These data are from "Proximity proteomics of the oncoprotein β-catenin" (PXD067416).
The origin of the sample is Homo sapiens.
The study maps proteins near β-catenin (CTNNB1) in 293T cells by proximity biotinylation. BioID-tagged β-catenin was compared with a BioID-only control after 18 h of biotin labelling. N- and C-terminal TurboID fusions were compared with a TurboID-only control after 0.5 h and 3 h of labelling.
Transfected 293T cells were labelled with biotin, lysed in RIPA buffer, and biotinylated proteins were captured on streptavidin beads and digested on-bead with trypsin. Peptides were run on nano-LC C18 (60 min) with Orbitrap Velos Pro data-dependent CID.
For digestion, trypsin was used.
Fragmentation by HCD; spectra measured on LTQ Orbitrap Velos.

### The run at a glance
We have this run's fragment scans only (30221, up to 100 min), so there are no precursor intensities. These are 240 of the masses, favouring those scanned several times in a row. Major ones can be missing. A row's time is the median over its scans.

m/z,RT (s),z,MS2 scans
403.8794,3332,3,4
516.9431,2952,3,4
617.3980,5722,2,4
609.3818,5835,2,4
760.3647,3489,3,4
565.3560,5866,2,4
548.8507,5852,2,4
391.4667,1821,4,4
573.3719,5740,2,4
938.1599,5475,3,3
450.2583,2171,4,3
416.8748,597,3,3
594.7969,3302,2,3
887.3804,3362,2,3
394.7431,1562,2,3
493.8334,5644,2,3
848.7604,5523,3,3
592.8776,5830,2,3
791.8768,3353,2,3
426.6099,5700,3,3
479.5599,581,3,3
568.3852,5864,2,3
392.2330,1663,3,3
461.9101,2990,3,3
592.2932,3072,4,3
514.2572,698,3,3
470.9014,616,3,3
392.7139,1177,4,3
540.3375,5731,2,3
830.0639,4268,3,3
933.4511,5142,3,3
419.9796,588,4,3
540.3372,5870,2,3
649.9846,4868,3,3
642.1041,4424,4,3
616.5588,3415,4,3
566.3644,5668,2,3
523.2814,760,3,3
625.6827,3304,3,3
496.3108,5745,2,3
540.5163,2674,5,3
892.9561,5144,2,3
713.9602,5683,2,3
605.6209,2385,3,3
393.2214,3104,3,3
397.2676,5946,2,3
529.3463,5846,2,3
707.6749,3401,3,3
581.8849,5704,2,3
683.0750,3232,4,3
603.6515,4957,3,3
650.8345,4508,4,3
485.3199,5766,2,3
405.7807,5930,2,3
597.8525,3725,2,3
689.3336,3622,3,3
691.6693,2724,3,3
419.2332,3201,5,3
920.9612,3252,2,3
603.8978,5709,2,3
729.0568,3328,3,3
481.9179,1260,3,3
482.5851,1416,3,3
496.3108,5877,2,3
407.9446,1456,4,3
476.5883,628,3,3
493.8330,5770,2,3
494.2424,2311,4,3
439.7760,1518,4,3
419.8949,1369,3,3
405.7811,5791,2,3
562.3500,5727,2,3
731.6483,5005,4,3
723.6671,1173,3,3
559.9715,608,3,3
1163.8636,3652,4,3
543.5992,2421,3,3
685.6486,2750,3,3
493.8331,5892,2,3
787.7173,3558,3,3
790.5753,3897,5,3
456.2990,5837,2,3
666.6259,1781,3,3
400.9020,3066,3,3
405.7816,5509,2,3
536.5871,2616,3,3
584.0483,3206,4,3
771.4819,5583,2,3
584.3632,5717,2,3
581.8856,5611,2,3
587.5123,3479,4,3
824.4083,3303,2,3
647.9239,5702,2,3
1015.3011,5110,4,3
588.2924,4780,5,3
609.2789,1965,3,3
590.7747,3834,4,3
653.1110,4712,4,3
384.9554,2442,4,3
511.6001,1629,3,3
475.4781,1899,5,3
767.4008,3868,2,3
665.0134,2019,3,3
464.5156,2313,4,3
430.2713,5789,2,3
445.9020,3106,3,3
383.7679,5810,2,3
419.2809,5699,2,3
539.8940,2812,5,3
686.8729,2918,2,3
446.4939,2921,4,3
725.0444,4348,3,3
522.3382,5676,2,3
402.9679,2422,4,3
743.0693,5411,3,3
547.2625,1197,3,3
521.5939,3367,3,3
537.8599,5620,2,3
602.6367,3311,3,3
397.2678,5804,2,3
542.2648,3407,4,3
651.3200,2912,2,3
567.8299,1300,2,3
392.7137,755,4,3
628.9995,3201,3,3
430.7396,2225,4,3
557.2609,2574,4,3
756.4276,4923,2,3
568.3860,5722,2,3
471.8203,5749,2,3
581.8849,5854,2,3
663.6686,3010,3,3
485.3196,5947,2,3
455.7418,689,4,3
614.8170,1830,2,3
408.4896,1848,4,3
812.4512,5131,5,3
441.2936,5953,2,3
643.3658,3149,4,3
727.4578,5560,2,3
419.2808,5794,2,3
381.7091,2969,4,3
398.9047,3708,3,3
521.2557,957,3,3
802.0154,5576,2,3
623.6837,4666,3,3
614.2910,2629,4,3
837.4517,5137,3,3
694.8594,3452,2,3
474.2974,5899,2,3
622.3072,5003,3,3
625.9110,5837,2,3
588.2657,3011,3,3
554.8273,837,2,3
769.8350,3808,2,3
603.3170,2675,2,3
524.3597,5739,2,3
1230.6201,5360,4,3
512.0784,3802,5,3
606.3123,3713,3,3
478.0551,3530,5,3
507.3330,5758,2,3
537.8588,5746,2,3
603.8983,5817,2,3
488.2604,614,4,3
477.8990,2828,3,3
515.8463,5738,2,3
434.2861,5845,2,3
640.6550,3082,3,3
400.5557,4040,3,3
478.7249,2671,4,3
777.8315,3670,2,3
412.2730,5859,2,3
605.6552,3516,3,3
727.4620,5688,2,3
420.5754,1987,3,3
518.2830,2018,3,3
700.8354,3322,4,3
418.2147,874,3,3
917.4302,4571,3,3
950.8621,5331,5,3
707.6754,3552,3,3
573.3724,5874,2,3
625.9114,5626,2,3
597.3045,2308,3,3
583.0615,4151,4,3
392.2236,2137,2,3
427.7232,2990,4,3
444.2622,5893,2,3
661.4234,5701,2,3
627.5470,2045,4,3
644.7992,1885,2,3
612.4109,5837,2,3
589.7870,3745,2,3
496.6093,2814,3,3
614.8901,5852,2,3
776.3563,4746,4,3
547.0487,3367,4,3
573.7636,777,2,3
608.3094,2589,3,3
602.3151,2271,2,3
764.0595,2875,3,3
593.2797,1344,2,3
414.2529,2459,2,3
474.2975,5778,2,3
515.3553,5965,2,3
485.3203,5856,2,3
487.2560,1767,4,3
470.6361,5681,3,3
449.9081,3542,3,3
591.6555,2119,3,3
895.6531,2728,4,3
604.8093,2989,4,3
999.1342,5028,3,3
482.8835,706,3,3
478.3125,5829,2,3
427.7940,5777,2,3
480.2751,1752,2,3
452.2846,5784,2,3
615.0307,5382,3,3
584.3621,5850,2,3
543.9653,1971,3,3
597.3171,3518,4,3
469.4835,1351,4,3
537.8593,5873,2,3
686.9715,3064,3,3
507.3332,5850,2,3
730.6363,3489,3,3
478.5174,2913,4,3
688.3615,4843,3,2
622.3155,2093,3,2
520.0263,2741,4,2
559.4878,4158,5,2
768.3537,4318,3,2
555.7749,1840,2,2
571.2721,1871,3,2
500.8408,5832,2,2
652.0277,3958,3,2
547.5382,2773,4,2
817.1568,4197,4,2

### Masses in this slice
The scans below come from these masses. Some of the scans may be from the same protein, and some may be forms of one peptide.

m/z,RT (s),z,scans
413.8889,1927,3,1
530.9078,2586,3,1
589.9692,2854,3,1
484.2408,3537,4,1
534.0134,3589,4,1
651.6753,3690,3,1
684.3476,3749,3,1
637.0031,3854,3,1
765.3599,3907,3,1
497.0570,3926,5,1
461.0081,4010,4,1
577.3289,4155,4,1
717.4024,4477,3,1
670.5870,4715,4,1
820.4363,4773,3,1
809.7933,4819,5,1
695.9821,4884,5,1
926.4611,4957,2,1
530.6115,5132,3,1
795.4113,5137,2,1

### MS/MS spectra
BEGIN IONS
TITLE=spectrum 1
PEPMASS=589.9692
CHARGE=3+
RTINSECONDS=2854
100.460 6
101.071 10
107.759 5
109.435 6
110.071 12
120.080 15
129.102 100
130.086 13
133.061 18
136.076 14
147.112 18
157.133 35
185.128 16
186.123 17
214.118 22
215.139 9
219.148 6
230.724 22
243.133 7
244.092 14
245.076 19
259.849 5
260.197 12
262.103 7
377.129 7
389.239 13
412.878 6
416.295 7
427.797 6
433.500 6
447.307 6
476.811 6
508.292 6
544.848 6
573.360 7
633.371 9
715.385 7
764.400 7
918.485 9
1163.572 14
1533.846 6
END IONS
Ions assigned: [(147.112, "y(1)"), (260.197, "y(2)"), (389.239, "y(3)"), (573.360, "y(5)"), (1163.572, "y(10)"), (185.128, "b(2)"), (129.102, "y(1)-H2O"), (130.086, "y(1)-NH3"), (157.133, "a(2)"), (136.076, "imm(Y)")]
Plausible peptides:
1. LAEYKC[Carbamidomethyl]NTNTAIELK (0.90)
Source protein: Histone acetyltransferase type B catalytic subunit (HAT1, O14929)

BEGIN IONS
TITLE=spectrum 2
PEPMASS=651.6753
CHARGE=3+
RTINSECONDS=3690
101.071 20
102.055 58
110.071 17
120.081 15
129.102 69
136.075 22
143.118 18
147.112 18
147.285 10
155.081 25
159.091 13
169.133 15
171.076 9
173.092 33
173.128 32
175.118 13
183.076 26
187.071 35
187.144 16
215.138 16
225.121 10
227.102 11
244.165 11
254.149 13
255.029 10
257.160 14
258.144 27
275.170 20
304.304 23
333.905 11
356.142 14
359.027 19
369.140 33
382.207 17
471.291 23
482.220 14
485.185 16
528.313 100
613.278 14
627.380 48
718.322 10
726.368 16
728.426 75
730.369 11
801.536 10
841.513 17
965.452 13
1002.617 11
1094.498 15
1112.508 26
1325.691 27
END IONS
Ions assigned: [(147.112, "y(1)"), (275.170, "y(2)"), (471.291, "y(4)"), (528.313, "y(5)"), (627.380, "y(6)"), (728.426, "y(7)"), (841.513, "y(8)"), (1325.691, "y(12)"), (1112.508, "b(10)"), (129.102, "y(1)-H2O"), (257.160, "y(2)-H2O"), (258.144, "y(2)-NH3"), (183.076, "b(2)-H2O"), (369.140, "b(4)-H2O"), (482.220, "b(5)-H2O"), (965.452, "b(9)-H2O"), (1094.498, "b(10)-H2O"), (102.055, "a(1)"), (173.092, "a(2)"), (155.081, "int(GP)"), (187.071, "int(GE)"), (187.144, "int(IT-CO)"), (215.138, "int(IT)"), (227.102, "int(PE)"), (254.149, "int(VGP)"), (356.142, "int(PEE)"), (382.207, "int(GPVQ)"), (485.185, "int(PEEE)"), (101.071, "imm(Q)")]
Plausible peptides:
1. EAGELKPEEEITVGPVQK (0.90)
Source protein: Coatomer subunit beta (COPB1, P53618)

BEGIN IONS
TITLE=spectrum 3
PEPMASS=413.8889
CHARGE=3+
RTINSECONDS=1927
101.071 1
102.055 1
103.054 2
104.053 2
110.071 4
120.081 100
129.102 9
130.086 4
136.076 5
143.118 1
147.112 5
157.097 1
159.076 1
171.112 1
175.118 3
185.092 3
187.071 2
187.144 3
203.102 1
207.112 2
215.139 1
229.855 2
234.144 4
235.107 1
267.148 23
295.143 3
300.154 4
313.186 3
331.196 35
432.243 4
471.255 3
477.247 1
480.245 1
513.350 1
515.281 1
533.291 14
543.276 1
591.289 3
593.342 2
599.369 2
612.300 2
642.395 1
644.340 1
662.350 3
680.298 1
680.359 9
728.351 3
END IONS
Ions assigned: [(147.112, "y(1)"), (477.247, "y(4)"), (591.289, "y(5)"), (728.351, "y(6)"), (171.112, "b(2)"), (300.154, "b(3)"), (129.102, "y(1)-H2O"), (130.086, "y(1)-NH3"), (143.118, "a(2)"), (102.055, "imm(E)"), (110.071, "imm(H)")]
Plausible peptides:
1. LGELVHNGC[Carbamidomethyl]IK (0.90)
Source protein: Chromodomain-helicase-DNA-binding protein 1 (CHD1, O14646)

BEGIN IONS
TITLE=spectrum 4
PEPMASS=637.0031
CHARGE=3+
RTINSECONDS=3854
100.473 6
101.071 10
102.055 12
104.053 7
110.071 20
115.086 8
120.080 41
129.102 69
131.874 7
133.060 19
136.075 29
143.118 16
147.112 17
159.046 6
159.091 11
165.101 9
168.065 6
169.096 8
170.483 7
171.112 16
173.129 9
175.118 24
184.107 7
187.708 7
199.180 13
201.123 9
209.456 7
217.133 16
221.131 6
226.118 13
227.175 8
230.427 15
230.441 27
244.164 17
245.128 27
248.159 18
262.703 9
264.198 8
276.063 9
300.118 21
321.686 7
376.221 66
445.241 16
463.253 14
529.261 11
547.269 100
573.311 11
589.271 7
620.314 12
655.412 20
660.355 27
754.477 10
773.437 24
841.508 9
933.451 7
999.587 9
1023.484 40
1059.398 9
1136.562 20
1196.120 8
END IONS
Ions assigned: [(147.112, "y(1)"), (248.159, "y(2)"), (547.269, "y(5)"), (660.355, "y(6)"), (773.437, "y(7)"), (620.314, "b(5)"), (1023.484, "b(10)"), (1136.562, "b(11)"), (129.102, "y(1)-H2O"), (529.261, "y(5)-H2O"), (245.128, "b(4)-NH3 2+"), (300.118, "int(PSD)"), (120.080, "imm(F)")]
Plausible peptides:
1. TRTFNTSTGGLLLPSDTK (0.90)
Source protein: X-ray repair cross-complementing protein 6 (XRCC6, P12956)

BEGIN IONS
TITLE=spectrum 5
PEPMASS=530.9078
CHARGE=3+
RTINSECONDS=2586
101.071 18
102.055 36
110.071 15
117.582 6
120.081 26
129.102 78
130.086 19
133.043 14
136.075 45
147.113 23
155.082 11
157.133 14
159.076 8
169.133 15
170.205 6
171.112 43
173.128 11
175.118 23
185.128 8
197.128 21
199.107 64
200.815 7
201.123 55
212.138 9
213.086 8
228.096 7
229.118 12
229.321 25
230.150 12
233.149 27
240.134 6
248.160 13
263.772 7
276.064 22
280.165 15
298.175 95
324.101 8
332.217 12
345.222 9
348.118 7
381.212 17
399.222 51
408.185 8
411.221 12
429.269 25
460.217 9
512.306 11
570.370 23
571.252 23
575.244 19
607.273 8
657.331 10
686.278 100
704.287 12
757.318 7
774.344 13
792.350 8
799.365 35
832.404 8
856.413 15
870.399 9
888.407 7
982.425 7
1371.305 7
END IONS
Ions assigned: [(147.113, "y(1)"), (248.160, "y(2)"), (411.221, "y(3)"), (571.252, "y(4)"), (686.278, "y(5)"), (799.365, "y(6)"), (870.399, "y(7)"), (792.350, "b(7)"), (129.102, "y(1)-H2O"), (130.086, "y(1)-NH3"), (230.150, "y(2)-H2O"), (982.425, "y(8)-NH3"), (460.217, "b(4)-NH3"), (575.244, "b(5)-NH3"), (704.287, "b(6)-NH3"), (774.344, "b(7)-H2O"), (888.407, "b(8)-NH3"), (101.071, "a(1)"), (102.055, "imm(E)"), (133.043, "imm(C(cam))"), (136.075, "imm(Y)")]
Plausible peptides:
1. QGKYDEAIDC[Carbamidomethyl]YTK (0.99)
Source protein: RNA polymerase II-associated protein 3 (RPAP3, Q9H6T3)

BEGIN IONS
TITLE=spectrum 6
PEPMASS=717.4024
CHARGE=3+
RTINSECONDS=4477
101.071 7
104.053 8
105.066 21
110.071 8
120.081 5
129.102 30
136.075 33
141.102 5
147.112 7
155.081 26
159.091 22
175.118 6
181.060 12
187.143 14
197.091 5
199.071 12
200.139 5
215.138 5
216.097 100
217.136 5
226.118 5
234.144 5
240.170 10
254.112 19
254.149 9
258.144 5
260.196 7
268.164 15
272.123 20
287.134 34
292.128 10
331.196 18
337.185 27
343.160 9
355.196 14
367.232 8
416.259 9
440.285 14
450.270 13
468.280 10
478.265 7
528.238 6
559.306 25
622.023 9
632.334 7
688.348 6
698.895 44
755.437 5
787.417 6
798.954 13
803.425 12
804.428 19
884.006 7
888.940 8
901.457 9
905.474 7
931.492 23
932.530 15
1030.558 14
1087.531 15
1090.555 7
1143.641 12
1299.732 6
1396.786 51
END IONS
Ions assigned: [(175.118, "y(1)"), (416.259, "y(4)"), (632.334, "y(6)"), (931.492, "y(9)"), (1030.558, "y(10)"), (1143.641, "y(11)"), (1299.732, "y(13)"), (1396.786, "y(14)"), (698.895, "y(14) 2+"), (755.437, "y(15) 2+"), (798.954, "y(16) 2+"), (884.006, "y(18) 2+"), (932.530, "y(19) 2+"), (622.023, "y(19) 3+"), (216.097, "b(2)"), (287.134, "b(3)"), (199.071, "b(2)-NH3"), (226.118, "int(APG)"), (254.149, "int(PGV)"), (258.144, "int(GIS)"), (268.164, "int(PGI)"), (355.196, "int(PGIS)"), (367.232, "int(LPGV)"), (468.280, "int(PGISL)"), (101.071, "imm(Q)")]
Plausible peptides:
1. SQAPGISLPGVLVGNKTDLAGR (0.99)
Source protein: Intraflagellar transport protein 27 homolog (IFT27, Q9BW83)
Likely also present: TIKEYAQNIWNVEPSDLK (3+, m/z 716.70): y(1) 147.112, b(2) 215.138, y(2) 260.196, y(5) 559.306, y(6) 688.348, y(7) 787.417, y(8) 901.457, y(9) 1087.531

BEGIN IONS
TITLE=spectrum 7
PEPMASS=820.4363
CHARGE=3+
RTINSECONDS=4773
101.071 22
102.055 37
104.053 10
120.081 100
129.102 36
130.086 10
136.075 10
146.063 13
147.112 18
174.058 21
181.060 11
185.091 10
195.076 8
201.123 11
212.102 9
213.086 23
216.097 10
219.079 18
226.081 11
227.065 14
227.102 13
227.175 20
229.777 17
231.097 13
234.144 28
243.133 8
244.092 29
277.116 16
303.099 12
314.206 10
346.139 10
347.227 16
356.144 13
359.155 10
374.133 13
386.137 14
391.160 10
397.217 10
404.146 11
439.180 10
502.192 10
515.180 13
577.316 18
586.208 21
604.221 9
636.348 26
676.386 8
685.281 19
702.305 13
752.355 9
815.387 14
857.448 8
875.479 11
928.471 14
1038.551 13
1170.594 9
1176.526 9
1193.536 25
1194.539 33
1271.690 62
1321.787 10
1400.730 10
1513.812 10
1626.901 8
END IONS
Ions assigned: [(147.112, "y(1)"), (234.144, "y(2)"), (347.227, "y(3)"), (577.316, "y(5)"), (676.386, "y(6)"), (875.479, "y(8)"), (1271.690, "y(12)"), (636.348, "y(12) 2+"), (1400.730, "y(13)"), (1513.812, "y(14)"), (1626.901, "y(15)"), (244.092, "b(2)"), (391.160, "b(3)"), (129.102, "y(1)-H2O"), (130.086, "y(1)-NH3"), (226.081, "b(2)-H2O"), (227.065, "b(2)-NH3"), (374.133, "b(3)-NH3"), (502.192, "b(4)-H2O"), (604.221, "b(5)-NH3"), (702.305, "b(6)-H2O"), (815.387, "b(7)-H2O"), (928.471, "b(8)-H2O"), (1170.594, "b(10)-H2O"), (101.071, "a(1)"), (216.097, "a(2)"), (201.123, "int(TV)"), (213.086, "int(ET-H2O)"), (227.102, "int(EP)"), (227.175, "int(LL)"), (231.097, "int(ET)"), (243.133, "int(LE)"), (277.116, "int(FE)"), (314.206, "int(TVL)"), (397.217, "int(PGNK)"), (102.055, "imm(E)"), (120.081, "imm(F)")]
Plausible peptides:
1. QDFETVLLLEPGNKQAVTELSK (0.99)
Source protein: RNA polymerase II-associated protein 3 (RPAP3, Q9H6T3)

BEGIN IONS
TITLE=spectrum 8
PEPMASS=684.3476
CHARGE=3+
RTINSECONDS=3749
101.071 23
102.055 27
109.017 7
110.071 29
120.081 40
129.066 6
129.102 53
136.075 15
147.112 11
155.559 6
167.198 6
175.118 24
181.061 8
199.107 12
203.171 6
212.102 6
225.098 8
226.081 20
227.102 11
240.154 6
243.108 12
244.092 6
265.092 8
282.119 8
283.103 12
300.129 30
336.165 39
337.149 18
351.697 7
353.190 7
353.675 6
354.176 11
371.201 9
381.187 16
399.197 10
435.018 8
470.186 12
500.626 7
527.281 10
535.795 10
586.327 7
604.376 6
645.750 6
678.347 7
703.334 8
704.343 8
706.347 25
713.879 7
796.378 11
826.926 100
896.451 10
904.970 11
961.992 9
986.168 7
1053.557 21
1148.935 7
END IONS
Ions assigned: [(175.118, "y(1)"), (535.795, "y(9) 2+"), (713.879, "y(12) 2+"), (826.926, "y(14) 2+"), (904.970, "y(16) 2+"), (961.992, "y(17) 2+"), (243.108, "b(2)"), (300.129, "b(3)"), (399.197, "b(4)"), (1053.557, "y(9)-NH3"), (527.281, "y(9)-NH3 2+"), (896.451, "y(16)-NH3 2+"), (225.098, "b(2)-H2O"), (226.081, "b(2)-NH3"), (282.119, "b(3)-H2O"), (283.103, "b(3)-NH3"), (381.187, "b(4)-H2O"), (101.071, "a(1)"), (371.201, "a(4)"), (678.347, "p-H2O 3+"), (199.107, "int(PE-CO)"), (227.102, "int(PE)"), (244.092, "int(EN)"), (470.186, "int(PEEN)"), (102.055, "imm(E)"), (120.081, "imm(F)")]
Plausible peptides:
1. QNGVPEENLPPIRNGNFR (0.90)
Source protein: RNA polymerase II-associated protein 3 (RPAP3, Q9H6T3)

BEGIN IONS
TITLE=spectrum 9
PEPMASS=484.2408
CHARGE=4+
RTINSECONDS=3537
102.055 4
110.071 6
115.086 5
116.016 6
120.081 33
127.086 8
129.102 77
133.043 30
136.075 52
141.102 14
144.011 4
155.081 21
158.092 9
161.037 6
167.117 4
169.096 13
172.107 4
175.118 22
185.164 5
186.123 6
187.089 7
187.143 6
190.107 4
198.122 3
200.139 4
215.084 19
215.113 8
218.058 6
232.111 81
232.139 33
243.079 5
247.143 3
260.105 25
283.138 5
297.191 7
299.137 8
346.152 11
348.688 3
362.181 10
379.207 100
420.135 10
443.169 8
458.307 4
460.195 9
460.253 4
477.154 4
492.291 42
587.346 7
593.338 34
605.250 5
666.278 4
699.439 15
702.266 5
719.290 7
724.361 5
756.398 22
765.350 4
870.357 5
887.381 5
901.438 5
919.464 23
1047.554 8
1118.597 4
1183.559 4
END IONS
Ions assigned: [(175.118, "y(1)"), (232.139, "y(2)"), (379.207, "y(3)"), (190.107, "y(3) 2+"), (492.291, "y(4)"), (593.338, "y(5)"), (756.398, "y(6)"), (919.464, "y(7)"), (1047.554, "y(8)"), (1118.597, "y(9)"), (260.105, "b(2)"), (420.135, "b(3)"), (477.154, "b(4)"), (605.250, "b(5)"), (719.290, "b(6)"), (887.381, "b(8)"), (158.092, "y(1)-NH3"), (215.113, "y(2)-NH3"), (362.181, "y(3)-NH3"), (702.266, "b(6)-NH3"), (870.357, "b(8)-NH3"), (133.043, "a(1)"), (232.111, "a(2)"), (141.102, "int(PA-CO)"), (169.096, "int(PA)"), (186.123, "int(GK)"), (200.139, "int(AK)"), (218.058, "int(C[Carbamidomethyl]G)"), (283.138, "int(NPA)"), (297.191, "int(PAK)"), (346.152, "int(C[Carbamidomethyl]GK)"), (460.195, "int(C[Carbamidomethyl]GKN)"), (460.253, "int(PAKY)"), (724.361, "int(PAKYYT)"), (120.081, "imm(F)"), (136.075, "imm(Y)")]
Plausible peptides:
1. C[Carbamidomethyl]VC[Carbamidomethyl]GKNPAKYYTLFGR (0.99)
Source protein: Bifunctional glutamate/proline--tRNA ligase (EPRS1, P07814)

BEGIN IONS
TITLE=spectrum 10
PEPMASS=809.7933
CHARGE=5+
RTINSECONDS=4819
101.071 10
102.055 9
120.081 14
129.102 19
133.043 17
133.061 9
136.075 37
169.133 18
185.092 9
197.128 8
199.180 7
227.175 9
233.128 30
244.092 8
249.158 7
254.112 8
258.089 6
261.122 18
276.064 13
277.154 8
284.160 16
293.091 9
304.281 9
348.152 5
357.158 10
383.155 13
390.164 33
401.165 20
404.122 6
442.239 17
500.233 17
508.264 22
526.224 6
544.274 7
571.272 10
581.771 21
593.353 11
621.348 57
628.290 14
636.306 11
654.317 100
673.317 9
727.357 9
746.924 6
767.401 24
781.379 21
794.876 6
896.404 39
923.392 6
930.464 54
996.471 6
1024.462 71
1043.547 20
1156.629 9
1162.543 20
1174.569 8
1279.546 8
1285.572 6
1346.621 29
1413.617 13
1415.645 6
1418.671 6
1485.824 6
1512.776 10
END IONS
Ions assigned: [(442.239, "y(4)"), (654.317, "y(6)"), (767.401, "y(7)"), (930.464, "y(8)"), (1043.547, "y(9)"), (1156.629, "y(10)"), (1512.776, "y(13)"), (1174.569, "y(20) 2+"), (508.264, "b(4)"), (621.348, "b(5)"), (781.379, "b(6)"), (896.404, "b(7)"), (1024.462, "b(8)"), (1413.617, "b(11)"), (129.102, "y(1)-H2O"), (636.306, "y(6)-H2O"), (593.353, "a(5)"), (996.471, "a(8)"), (169.133, "int(PV-CO)"), (185.092, "int(SP)"), (197.128, "int(PV)"), (199.180, "int(LI-CO)"), (227.175, "int(LI)"), (233.128, "int(PY-CO)"), (244.092, "int(DQ)"), (249.158, "int(IY-CO)"), (258.089, "int(PC[Carbamidomethyl])"), (261.122, "int(PY)"), (276.064, "int(C[Carbamidomethyl]D)"), (277.154, "int(IY)"), (284.160, "int(PVS)"), (348.152, "int(SPY)"), (357.158, "int(PC[Carbamidomethyl]V)"), (390.164, "int(PYE)"), (404.122, "int(C[Carbamidomethyl]DQ)"), (544.274, "int(PVSPY)"), (673.317, "int(PYEPVS)"), (101.071, "imm(Q)"), (102.055, "imm(E)"), (120.081, "imm(F)"), (133.043, "imm(C(cam))"), (136.075, "imm(Y)")]
Plausible peptides:
1. RGFFIC[Carbamidomethyl]DQPYEPVSPYSC[Carbamidomethyl]KEAPC[Carbamidomethyl]VLIYIPDGHTK with an M+1 precursor (0.90)
Source protein: Bifunctional glutamate/proline--tRNA ligase (EPRS1, P07814)

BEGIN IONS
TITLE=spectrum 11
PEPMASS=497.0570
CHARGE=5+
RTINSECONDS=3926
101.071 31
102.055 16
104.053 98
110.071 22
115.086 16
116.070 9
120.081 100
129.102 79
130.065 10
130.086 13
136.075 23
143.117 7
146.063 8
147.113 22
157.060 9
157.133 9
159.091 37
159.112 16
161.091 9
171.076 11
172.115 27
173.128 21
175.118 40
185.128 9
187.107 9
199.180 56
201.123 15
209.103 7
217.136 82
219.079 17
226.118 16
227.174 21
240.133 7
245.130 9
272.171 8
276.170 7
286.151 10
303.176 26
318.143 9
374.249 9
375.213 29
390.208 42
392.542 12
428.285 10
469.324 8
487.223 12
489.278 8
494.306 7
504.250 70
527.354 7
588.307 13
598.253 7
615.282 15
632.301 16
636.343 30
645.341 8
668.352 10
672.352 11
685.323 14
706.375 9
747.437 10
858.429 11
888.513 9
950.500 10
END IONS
Ions assigned: [(175.118, "y(1)"), (303.176, "y(2)"), (390.208, "y(3)"), (504.250, "y(4)"), (245.130, "b(2)"), (950.500, "b(8)"), (286.151, "y(2)-NH3"), (487.223, "y(4)-NH3"), (615.282, "y(5)-NH3"), (217.136, "a(2)"), (173.128, "int(LS-CO)"), (201.123, "int(LS)"), (209.103, "int(HA)"), (276.170, "int(FK)"), (101.071, "imm(Q)"), (102.055, "imm(E)"), (104.053, "imm(M)"), (110.071, "imm(H)"), (120.081, "imm(F)")]
Plausible peptides:
1. MLSTFKELFSEKHASLQNSQR (0.90)
Source protein: Gem-associated protein 5 (GEMIN5, Q8TEQ6)

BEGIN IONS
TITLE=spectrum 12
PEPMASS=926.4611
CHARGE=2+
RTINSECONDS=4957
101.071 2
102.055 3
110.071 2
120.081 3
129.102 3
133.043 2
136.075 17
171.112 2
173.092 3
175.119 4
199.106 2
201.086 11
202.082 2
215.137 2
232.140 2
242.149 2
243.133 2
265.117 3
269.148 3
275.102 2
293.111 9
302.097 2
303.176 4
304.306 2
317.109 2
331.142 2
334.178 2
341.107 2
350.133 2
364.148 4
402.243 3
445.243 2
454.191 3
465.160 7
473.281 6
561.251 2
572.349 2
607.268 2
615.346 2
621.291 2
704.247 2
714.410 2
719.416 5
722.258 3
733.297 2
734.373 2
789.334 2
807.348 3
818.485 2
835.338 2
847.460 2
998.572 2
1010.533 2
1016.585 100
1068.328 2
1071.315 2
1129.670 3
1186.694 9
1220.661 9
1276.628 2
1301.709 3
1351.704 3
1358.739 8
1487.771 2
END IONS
Ions assigned: [(175.119, "y(1)"), (232.140, "y(2)"), (303.176, "y(3)"), (402.243, "y(4)"), (473.281, "y(5)"), (572.349, "y(6)"), (719.416, "y(7)"), (818.485, "y(8)"), (1016.585, "y(10)"), (1129.670, "y(11)"), (1186.694, "y(12)"), (1301.709, "y(13)"), (1358.739, "y(14)"), (1487.771, "y(15)"), (201.086, "b(2)"), (364.148, "b(3)"), (722.258, "b(7)"), (835.338, "b(8)"), (998.572, "y(10)-H2O"), (704.247, "b(7)-H2O"), (173.092, "a(2)"), (807.348, "a(8)"), (171.112, "int(GI)"), (199.106, "int(PT)"), (242.149, "int(AVA)"), (265.117, "int(EY-CO)"), (275.102, "int(EY-H2O)"), (293.111, "int(EY)"), (302.097, "int(EGD)"), (350.133, "int(YEG)"), (445.243, "int(PTVF)"), (465.160, "int(YEGD)"), (615.346, "int(PTVFVA)"), (102.055, "imm(E)"), (120.081, "imm(F)"), (136.075, "imm(Y)")]
Plausible peptides:
1. AEYEGDGIPTVFVAVAGR with an M+1 precursor (0.90)

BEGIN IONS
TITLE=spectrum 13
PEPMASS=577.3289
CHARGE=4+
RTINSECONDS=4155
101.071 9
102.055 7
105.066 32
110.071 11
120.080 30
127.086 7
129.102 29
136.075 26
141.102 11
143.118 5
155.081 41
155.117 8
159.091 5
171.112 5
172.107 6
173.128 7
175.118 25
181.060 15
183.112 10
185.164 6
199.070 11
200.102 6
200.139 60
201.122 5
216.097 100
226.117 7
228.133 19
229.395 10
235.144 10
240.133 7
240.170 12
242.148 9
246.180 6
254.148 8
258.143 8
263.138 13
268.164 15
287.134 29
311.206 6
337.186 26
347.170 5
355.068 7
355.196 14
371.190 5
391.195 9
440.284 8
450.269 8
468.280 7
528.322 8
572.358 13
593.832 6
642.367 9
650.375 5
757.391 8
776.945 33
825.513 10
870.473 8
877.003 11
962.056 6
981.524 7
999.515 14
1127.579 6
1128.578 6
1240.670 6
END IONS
Relative to scan 6, the neutral mass is about 156.10 Da heavier. The peaks in common include that scan's b(2), b(3) and y(1). Moved by the same mass, divided by the ion's charge: scan 6's y(4) to 572.358 (y(5) here), y(14) 2+ to 776.945 (y(15) 2+ here), y(16) 2+ to 877.003 (y(17) 2+ here), y(18) 2+ to 962.056 (y(19) 2+ here).
Ions assigned: [(175.118, "y(1)"), (572.358, "y(5)"), (593.832, "y(11) 2+"), (650.375, "y(12) 2+"), (776.945, "y(15) 2+"), (877.003, "y(17) 2+"), (962.056, "y(19) 2+"), (216.097, "b(2)"), (287.134, "b(3)"), (199.070, "b(2)-NH3"), (226.117, "int(APG)"), (240.133, "int(GIS-H2O)"), (242.148, "int(LAG)"), (254.148, "int(PGV)"), (258.143, "int(GIS)"), (268.164, "int(PGI)"), (355.196, "int(PGIS)"), (468.280, "int(PGISL)"), (101.071, "imm(Q)")]
Plausible peptides:
1. SQAPGISLPGVLVGNKTDLAGRR (0.90)
Source protein: Intraflagellar transport protein 27 homolog (IFT27, Q9BW83)
Likely also present: NIYVLQELDNPGAKR (3+, m/z 577.31): b(2) 228.133, b(3) 391.195, y(5) 528.322, y(6) 642.367, y(7) 757.391, y(8) 870.473, y(9) 999.515, y(10) 1127.579

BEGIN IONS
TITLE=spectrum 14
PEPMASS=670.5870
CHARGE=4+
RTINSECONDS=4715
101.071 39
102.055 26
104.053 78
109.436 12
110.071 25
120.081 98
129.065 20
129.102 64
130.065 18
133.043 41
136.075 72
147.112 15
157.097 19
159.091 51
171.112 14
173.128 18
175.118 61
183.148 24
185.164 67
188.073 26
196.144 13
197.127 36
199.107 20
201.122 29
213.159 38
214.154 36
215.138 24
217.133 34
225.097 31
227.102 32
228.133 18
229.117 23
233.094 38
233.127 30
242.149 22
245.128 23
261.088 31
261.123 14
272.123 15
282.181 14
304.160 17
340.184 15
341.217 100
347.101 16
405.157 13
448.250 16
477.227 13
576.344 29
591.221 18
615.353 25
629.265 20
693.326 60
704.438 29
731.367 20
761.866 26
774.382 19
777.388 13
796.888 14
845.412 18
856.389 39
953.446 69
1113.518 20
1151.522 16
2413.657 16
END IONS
Ions assigned: [(175.118, "y(1)"), (448.250, "y(4)"), (576.344, "y(5)"), (704.438, "y(6)"), (761.866, "y(12) 2+"), (1113.518, "y(18) 2+"), (213.159, "b(2)"), (341.217, "b(3)"), (185.164, "a(2)"), (347.101, "int(C[Carbamidomethyl]GE)"), (405.157, "int(PFC[Carbamidomethyl])"), (591.221, "int(PFC[Carbamidomethyl]GE)"), (101.071, "imm(Q)"), (102.055, "imm(E)"), (120.081, "imm(F)"), (133.043, "imm(C(cam))"), (159.091, "imm(W)")]
Plausible peptides:
1. IVQIPFC[Carbamidomethyl]GEIDC[Carbamidomethyl]EDWIKKTTAR (0.90)
Source protein: Bifunctional glutamate/proline--tRNA ligase (EPRS1, P07814)

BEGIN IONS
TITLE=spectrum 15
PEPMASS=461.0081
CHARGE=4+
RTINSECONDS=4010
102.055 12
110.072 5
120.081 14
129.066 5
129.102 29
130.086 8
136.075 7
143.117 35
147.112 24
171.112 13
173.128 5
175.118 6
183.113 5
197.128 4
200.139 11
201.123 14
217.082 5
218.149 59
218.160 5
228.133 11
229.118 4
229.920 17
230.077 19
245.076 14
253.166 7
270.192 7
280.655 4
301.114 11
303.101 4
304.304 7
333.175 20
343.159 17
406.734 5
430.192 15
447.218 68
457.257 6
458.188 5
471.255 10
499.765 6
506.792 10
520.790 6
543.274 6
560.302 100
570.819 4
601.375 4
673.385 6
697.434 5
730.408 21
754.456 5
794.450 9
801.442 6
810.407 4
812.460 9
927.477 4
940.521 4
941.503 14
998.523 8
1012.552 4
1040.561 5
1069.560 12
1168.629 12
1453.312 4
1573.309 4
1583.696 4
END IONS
Ions assigned: [(147.112, "y(1)"), (218.149, "y(2)"), (333.175, "y(3)"), (447.218, "y(4)"), (560.302, "y(5)"), (280.655, "y(5) 2+"), (673.385, "y(6)"), (730.408, "y(7)"), (801.442, "y(8)"), (270.192, "b(2)"), (697.434, "b(6)"), (812.460, "b(7)"), (406.734, "b(7) 2+"), (941.503, "b(8)"), (471.255, "b(8) 2+"), (1040.561, "b(9)"), (520.790, "b(9) 2+"), (1168.629, "b(11)"), (129.102, "y(1)-H2O"), (130.086, "y(1)-NH3"), (200.139, "y(2)-H2O"), (201.123, "y(2)-NH3"), (430.192, "y(4)-NH3"), (543.274, "y(5)-NH3"), (253.166, "b(2)-NH3"), (794.450, "b(7)-H2O"), (129.066, "int(AG)"), (143.117, "int(GL-CO)"), (171.112, "int(GL)"), (217.082, "int(DE-CO)"), (228.133, "int(IN)"), (229.118, "int(LD)"), (230.077, "int(ND)"), (245.076, "int(DE)"), (301.114, "int(NDA)"), (343.159, "int(IND)"), (102.055, "imm(E)")]
Plausible peptides:
1. IRKEGLDEVAGIINDAK (0.99)
Source protein: Cytoskeleton-associated protein 5 (CKAP5, Q14008)

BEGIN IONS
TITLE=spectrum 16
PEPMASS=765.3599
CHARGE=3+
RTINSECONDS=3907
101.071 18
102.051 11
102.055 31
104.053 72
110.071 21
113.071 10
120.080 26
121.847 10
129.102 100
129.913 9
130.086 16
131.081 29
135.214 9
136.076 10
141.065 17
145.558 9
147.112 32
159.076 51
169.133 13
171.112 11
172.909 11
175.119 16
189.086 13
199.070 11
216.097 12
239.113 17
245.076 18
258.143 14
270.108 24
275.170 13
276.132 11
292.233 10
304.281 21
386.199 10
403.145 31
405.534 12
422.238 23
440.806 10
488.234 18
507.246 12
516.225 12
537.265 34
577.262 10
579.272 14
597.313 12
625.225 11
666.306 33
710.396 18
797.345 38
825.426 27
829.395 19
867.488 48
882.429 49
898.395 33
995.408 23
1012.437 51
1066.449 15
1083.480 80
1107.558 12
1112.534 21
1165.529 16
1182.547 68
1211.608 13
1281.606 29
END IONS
Ions assigned: [(147.112, "y(1)"), (275.170, "y(2)"), (422.238, "y(3)"), (537.265, "y(4)"), (666.306, "y(5)"), (797.345, "y(6)"), (898.395, "y(7)"), (1012.437, "y(8)"), (1083.480, "y(9)"), (1182.547, "y(10)"), (1281.606, "y(11)"), (159.076, "b(2)"), (403.145, "b(4)"), (516.225, "b(5)"), (882.429, "b(8)"), (1112.534, "b(10)"), (1211.608, "b(11)"), (129.102, "y(1)-H2O"), (130.086, "y(1)-NH3"), (258.143, "y(2)-NH3"), (995.408, "y(8)-NH3"), (1066.449, "y(9)-NH3"), (141.065, "b(2)-H2O"), (270.108, "b(3)-H2O"), (131.081, "a(2)"), (488.234, "a(5)"), (171.112, "int(VA)"), (216.097, "int(NT)"), (239.113, "int(TH)"), (245.076, "int(ED)"), (276.132, "int(FQ)"), (386.199, "int(VANT)"), (101.071, "imm(Q)"), (102.055, "imm(E)"), (104.053, "imm(M)"), (110.071, "imm(H)"), (120.080, "imm(F)")]
Plausible peptides:
1. ASEDLKTHMVVANTMEDFQK (0.90)
Source protein: Bifunctional glutamate/proline--tRNA ligase (EPRS1, P07814)

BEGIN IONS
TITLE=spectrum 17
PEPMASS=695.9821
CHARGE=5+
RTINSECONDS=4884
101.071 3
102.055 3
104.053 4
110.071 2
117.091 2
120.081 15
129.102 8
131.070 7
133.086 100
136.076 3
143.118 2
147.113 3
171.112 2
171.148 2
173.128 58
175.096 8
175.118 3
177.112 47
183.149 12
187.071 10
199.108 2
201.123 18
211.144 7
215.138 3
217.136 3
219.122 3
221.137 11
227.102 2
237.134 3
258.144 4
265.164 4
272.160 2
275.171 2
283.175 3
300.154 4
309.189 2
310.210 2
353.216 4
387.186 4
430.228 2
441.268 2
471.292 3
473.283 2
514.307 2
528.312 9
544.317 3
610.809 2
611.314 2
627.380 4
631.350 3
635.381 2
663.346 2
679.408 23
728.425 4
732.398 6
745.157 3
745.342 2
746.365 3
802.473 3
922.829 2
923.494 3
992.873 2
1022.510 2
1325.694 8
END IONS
Compared with scan 2, the neutral mass is about 1522.87 Da heavier. Recurring here: that scan's y(1), y(2), y(4), y(5), y(6), y(7) and y(12).
Ions assigned: [(147.113, "y(1)"), (275.171, "y(2)"), (471.292, "y(4)"), (528.312, "y(5)"), (627.380, "y(6)"), (728.425, "y(7)"), (1325.694, "y(12)"), (663.346, "y(12) 2+"), (922.829, "y(25) 3+"), (992.873, "y(27) 3+"), (201.123, "b(2)"), (258.144, "b(3)"), (387.186, "b(4)"), (129.102, "y(1)-H2O"), (173.128, "a(2)"), (300.154, "int(LGE)"), (310.210, "int(PIV)"), (353.216, "int(VGPV)"), (101.071, "imm(Q)"), (102.055, "imm(E)")]
Plausible peptides:
1. SLGEIPIVESEIKKEAGELKPEEEITVGPVQK (0.90)
Source protein: Coatomer subunit beta (COPB1, P53618)

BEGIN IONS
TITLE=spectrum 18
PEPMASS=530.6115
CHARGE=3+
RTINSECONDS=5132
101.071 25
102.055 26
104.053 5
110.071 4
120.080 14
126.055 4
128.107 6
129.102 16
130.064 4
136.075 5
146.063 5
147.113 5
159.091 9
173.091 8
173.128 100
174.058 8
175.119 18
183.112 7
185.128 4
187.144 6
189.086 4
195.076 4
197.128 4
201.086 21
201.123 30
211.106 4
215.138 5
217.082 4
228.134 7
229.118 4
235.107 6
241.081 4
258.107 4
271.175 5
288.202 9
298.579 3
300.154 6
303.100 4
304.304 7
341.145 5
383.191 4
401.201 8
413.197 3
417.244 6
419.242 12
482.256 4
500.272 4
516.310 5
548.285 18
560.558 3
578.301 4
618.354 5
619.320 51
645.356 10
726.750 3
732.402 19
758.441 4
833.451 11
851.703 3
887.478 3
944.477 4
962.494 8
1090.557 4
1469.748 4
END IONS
Ions assigned: [(175.119, "y(1)"), (288.202, "y(2)"), (419.242, "y(3)"), (548.285, "y(4)"), (619.320, "y(5)"), (732.402, "y(6)"), (833.451, "y(7)"), (962.494, "y(8)"), (1090.557, "y(9)"), (201.123, "b(2)"), (401.201, "b(4)"), (500.272, "b(5)"), (271.175, "y(2)-NH3"), (944.477, "y(8)-H2O"), (183.112, "b(2)-H2O"), (383.191, "b(4)-H2O"), (482.256, "b(5)-H2O"), (173.128, "a(2)"), (173.091, "int(AE-CO)"), (185.128, "int(LA)"), (187.144, "int(TL-CO)"), (197.128, "int(TL-H2O)"), (201.086, "int(AE)"), (211.106, "int(EV-H2O)"), (215.138, "int(TL)"), (228.134, "int(VQ)"), (229.118, "int(EV)"), (258.107, "int(QE)"), (300.154, "int(VAE)"), (101.071, "imm(Q)"), (102.055, "imm(E)"), (104.053, "imm(M)")]
Plausible peptides:
1. TVAEVQETLAEMIR (0.99)
Source protein: Gem-associated protein 5 (GEMIN5, Q8TEQ6)

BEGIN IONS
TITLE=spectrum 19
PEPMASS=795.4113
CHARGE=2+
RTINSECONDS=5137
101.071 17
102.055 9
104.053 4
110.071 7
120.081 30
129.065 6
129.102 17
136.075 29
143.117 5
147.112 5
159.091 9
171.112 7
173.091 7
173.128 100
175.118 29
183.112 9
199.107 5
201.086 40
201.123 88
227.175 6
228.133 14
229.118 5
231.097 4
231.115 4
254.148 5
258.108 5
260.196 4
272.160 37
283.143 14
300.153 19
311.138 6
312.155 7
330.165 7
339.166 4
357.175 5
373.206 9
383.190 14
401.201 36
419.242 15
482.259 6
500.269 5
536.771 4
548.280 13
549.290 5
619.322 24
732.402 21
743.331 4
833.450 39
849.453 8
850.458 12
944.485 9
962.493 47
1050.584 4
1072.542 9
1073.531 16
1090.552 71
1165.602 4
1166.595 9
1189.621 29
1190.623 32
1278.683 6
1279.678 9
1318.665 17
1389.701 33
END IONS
Same neutral mass as scan 18, at another charge and at about the same time. Recurring here: that scan's y(1), y(3), y(4), y(5), y(6), y(7), y(8) and y(9).
Ions assigned: [(175.118, "y(1)"), (419.242, "y(3)"), (548.280, "y(4)"), (619.322, "y(5)"), (732.402, "y(6)"), (833.450, "y(7)"), (962.493, "y(8)"), (1090.552, "y(9)"), (1189.621, "y(10)"), (1318.665, "y(11)"), (1389.701, "y(12)"), (201.123, "b(2)"), (272.160, "b(3)"), (401.201, "b(4)"), (500.269, "b(5)"), (944.485, "y(8)-H2O"), (1072.542, "y(9)-H2O"), (1073.531, "y(9)-NH3"), (536.771, "y(9)-H2O 2+"), (183.112, "b(2)-H2O"), (254.148, "b(3)-H2O"), (383.190, "b(4)-H2O"), (482.259, "b(5)-H2O"), (173.128, "a(2)"), (373.206, "a(4)"), (143.117, "int(VA-CO)"), (171.112, "int(VA)"), (173.091, "int(AE-CO)"), (201.086, "int(AE)"), (228.133, "int(VQ)"), (229.118, "int(EV)"), (231.097, "int(ET)"), (258.108, "int(QE)"), (300.153, "int(VAE)"), (339.166, "int(EVQ-H2O)"), (357.175, "int(EVQ)"), (101.071, "imm(Q)"), (102.055, "imm(E)"), (104.053, "imm(M)"), (1190.623, "y(10) isotope")]
Plausible peptides:
1. TVAEVQETLAEMIR (0.99)
Source protein: Gem-associated protein 5 (GEMIN5, Q8TEQ6)

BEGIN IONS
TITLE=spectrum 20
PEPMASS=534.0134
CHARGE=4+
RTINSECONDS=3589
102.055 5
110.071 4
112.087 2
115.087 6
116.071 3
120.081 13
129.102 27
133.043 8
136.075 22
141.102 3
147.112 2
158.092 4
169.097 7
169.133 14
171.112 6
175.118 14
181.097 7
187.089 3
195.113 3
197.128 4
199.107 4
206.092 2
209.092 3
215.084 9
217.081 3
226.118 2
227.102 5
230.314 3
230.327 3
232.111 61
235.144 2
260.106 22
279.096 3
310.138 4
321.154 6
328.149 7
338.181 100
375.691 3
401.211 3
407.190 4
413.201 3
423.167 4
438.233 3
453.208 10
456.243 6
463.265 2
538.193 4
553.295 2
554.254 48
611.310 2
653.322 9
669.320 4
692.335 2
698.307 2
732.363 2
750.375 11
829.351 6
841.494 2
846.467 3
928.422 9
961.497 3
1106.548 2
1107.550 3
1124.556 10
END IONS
Ions assigned: [(175.118, "y(1)"), (338.181, "y(2)"), (453.208, "y(3)"), (554.254, "y(4)"), (653.322, "y(5)"), (750.375, "y(6)"), (375.691, "y(6) 2+"), (260.106, "b(2)"), (423.167, "b(3)"), (538.193, "b(4)"), (829.351, "b(6)"), (928.422, "b(7)"), (692.335, "b(11) 2+"), (158.092, "y(1)-NH3"), (321.154, "y(2)-NH3"), (732.363, "y(6)-H2O"), (133.043, "a(1)"), (232.111, "a(2)"), (169.133, "int(PV-CO)"), (171.112, "int(PT-CO)"), (181.097, "int(PT-H2O)"), (197.128, "int(PV)"), (199.107, "int(PT)"), (209.092, "int(EP-H2O)"), (217.081, "int(TD)"), (227.102, "int(EP)"), (279.096, "int(YD)"), (310.138, "int(PTE-H2O)"), (328.149, "int(PTE)"), (407.190, "int(YDK)"), (413.201, "int(PVTD)"), (456.243, "int(KPTE)"), (102.055, "imm(E)"), (112.087, "imm(R-NH3)"), (136.075, "imm(Y)")]
Plausible peptides:
1. C[Carbamidomethyl]VYDKYVKPTEPVTDYR (0.99)
Source protein: RNA exonuclease 4 (REXO4, Q9GZR2)

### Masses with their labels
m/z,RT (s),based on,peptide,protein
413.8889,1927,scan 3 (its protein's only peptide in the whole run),LGELVHNGC[Carbamidomethyl]IK,CHD1 (rests on one peptide)
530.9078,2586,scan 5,QGKYDEAIDC[Carbamidomethyl]YTK,RPAP3
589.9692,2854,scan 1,LAEYKC[Carbamidomethyl]NTNTAIELK,HAT1
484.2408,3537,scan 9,C[Carbamidomethyl]VC[Carbamidomethyl]GKNPAKYYTLFGR,EPRS1
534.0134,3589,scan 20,C[Carbamidomethyl]VYDKYVKPTEPVTDYR,REXO4
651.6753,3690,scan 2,EAGELKPEEEITVGPVQK,COPB1
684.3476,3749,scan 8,QNGVPEENLPPIRNGNFR,RPAP3
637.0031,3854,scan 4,TRTFNTSTGGLLLPSDTK,XRCC6
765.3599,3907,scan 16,ASEDLKTHMVVANTMEDFQK,EPRS1
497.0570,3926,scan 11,MLSTFKELFSEKHASLQNSQR,GEMIN5
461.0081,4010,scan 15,IRKEGLDEVAGIINDAK,CKAP5
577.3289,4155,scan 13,SQAPGISLPGVLVGNKTDLAGRR,IFT27
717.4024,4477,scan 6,SQAPGISLPGVLVGNKTDLAGR,IFT27
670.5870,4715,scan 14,IVQIPFC[Carbamidomethyl]GEIDC[Carbamidomethyl]EDWIKKTTAR,EPRS1
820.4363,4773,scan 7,QDFETVLLLEPGNKQAVTELSK,RPAP3
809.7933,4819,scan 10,RGFFIC[Carbamidomethyl]DQPYEPVSPYSC[Carbamidomethyl]KEAPC[Carbamidomethyl]VLIYIPDGHTK with an M+1 precursor,EPRS1
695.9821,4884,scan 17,SLGEIPIVESEIKKEAGELKPEEEITVGPVQK,COPB1
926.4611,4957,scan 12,AEYEGDGIPTVFVAVAGR with an M+1 precursor,-
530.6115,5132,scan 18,TVAEVQETLAEMIR,GEMIN5
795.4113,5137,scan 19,TVAEVQETLAEMIR,GEMIN5

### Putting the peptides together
- Scans 2 and 17: 2 peptides of Coatomer subunit beta (COPB1, P53618). These scans cover residues 482-513 of its 953 residues.
- Scans 5, 7 and 8: 3 peptides of RNA polymerase II-associated protein 3 (RPAP3, Q9H6T3). These scans cover residues 45-62, 146-158 and 371-392 of its 665 residues.
- Scans 6 and 13: 2 peptides of Intraflagellar transport protein 27 homolog (IFT27, Q9BW83). These scans cover residues 109-131 of its 186 residues.
- Scans 9, 10, 14 and 16: 4 peptides of Bifunctional glutamate/proline--tRNA ligase (EPRS1, P07814). These scans cover residues 675-708, 1416-1435, 1442-1463 and 1495-1510 of its 1512 residues.
- Scans 11, 18 and 19: 2 peptides of Gem-associated protein 5 (GEMIN5, Q8TEQ6). These scans cover residues 1352-1386 of its 1508 residues.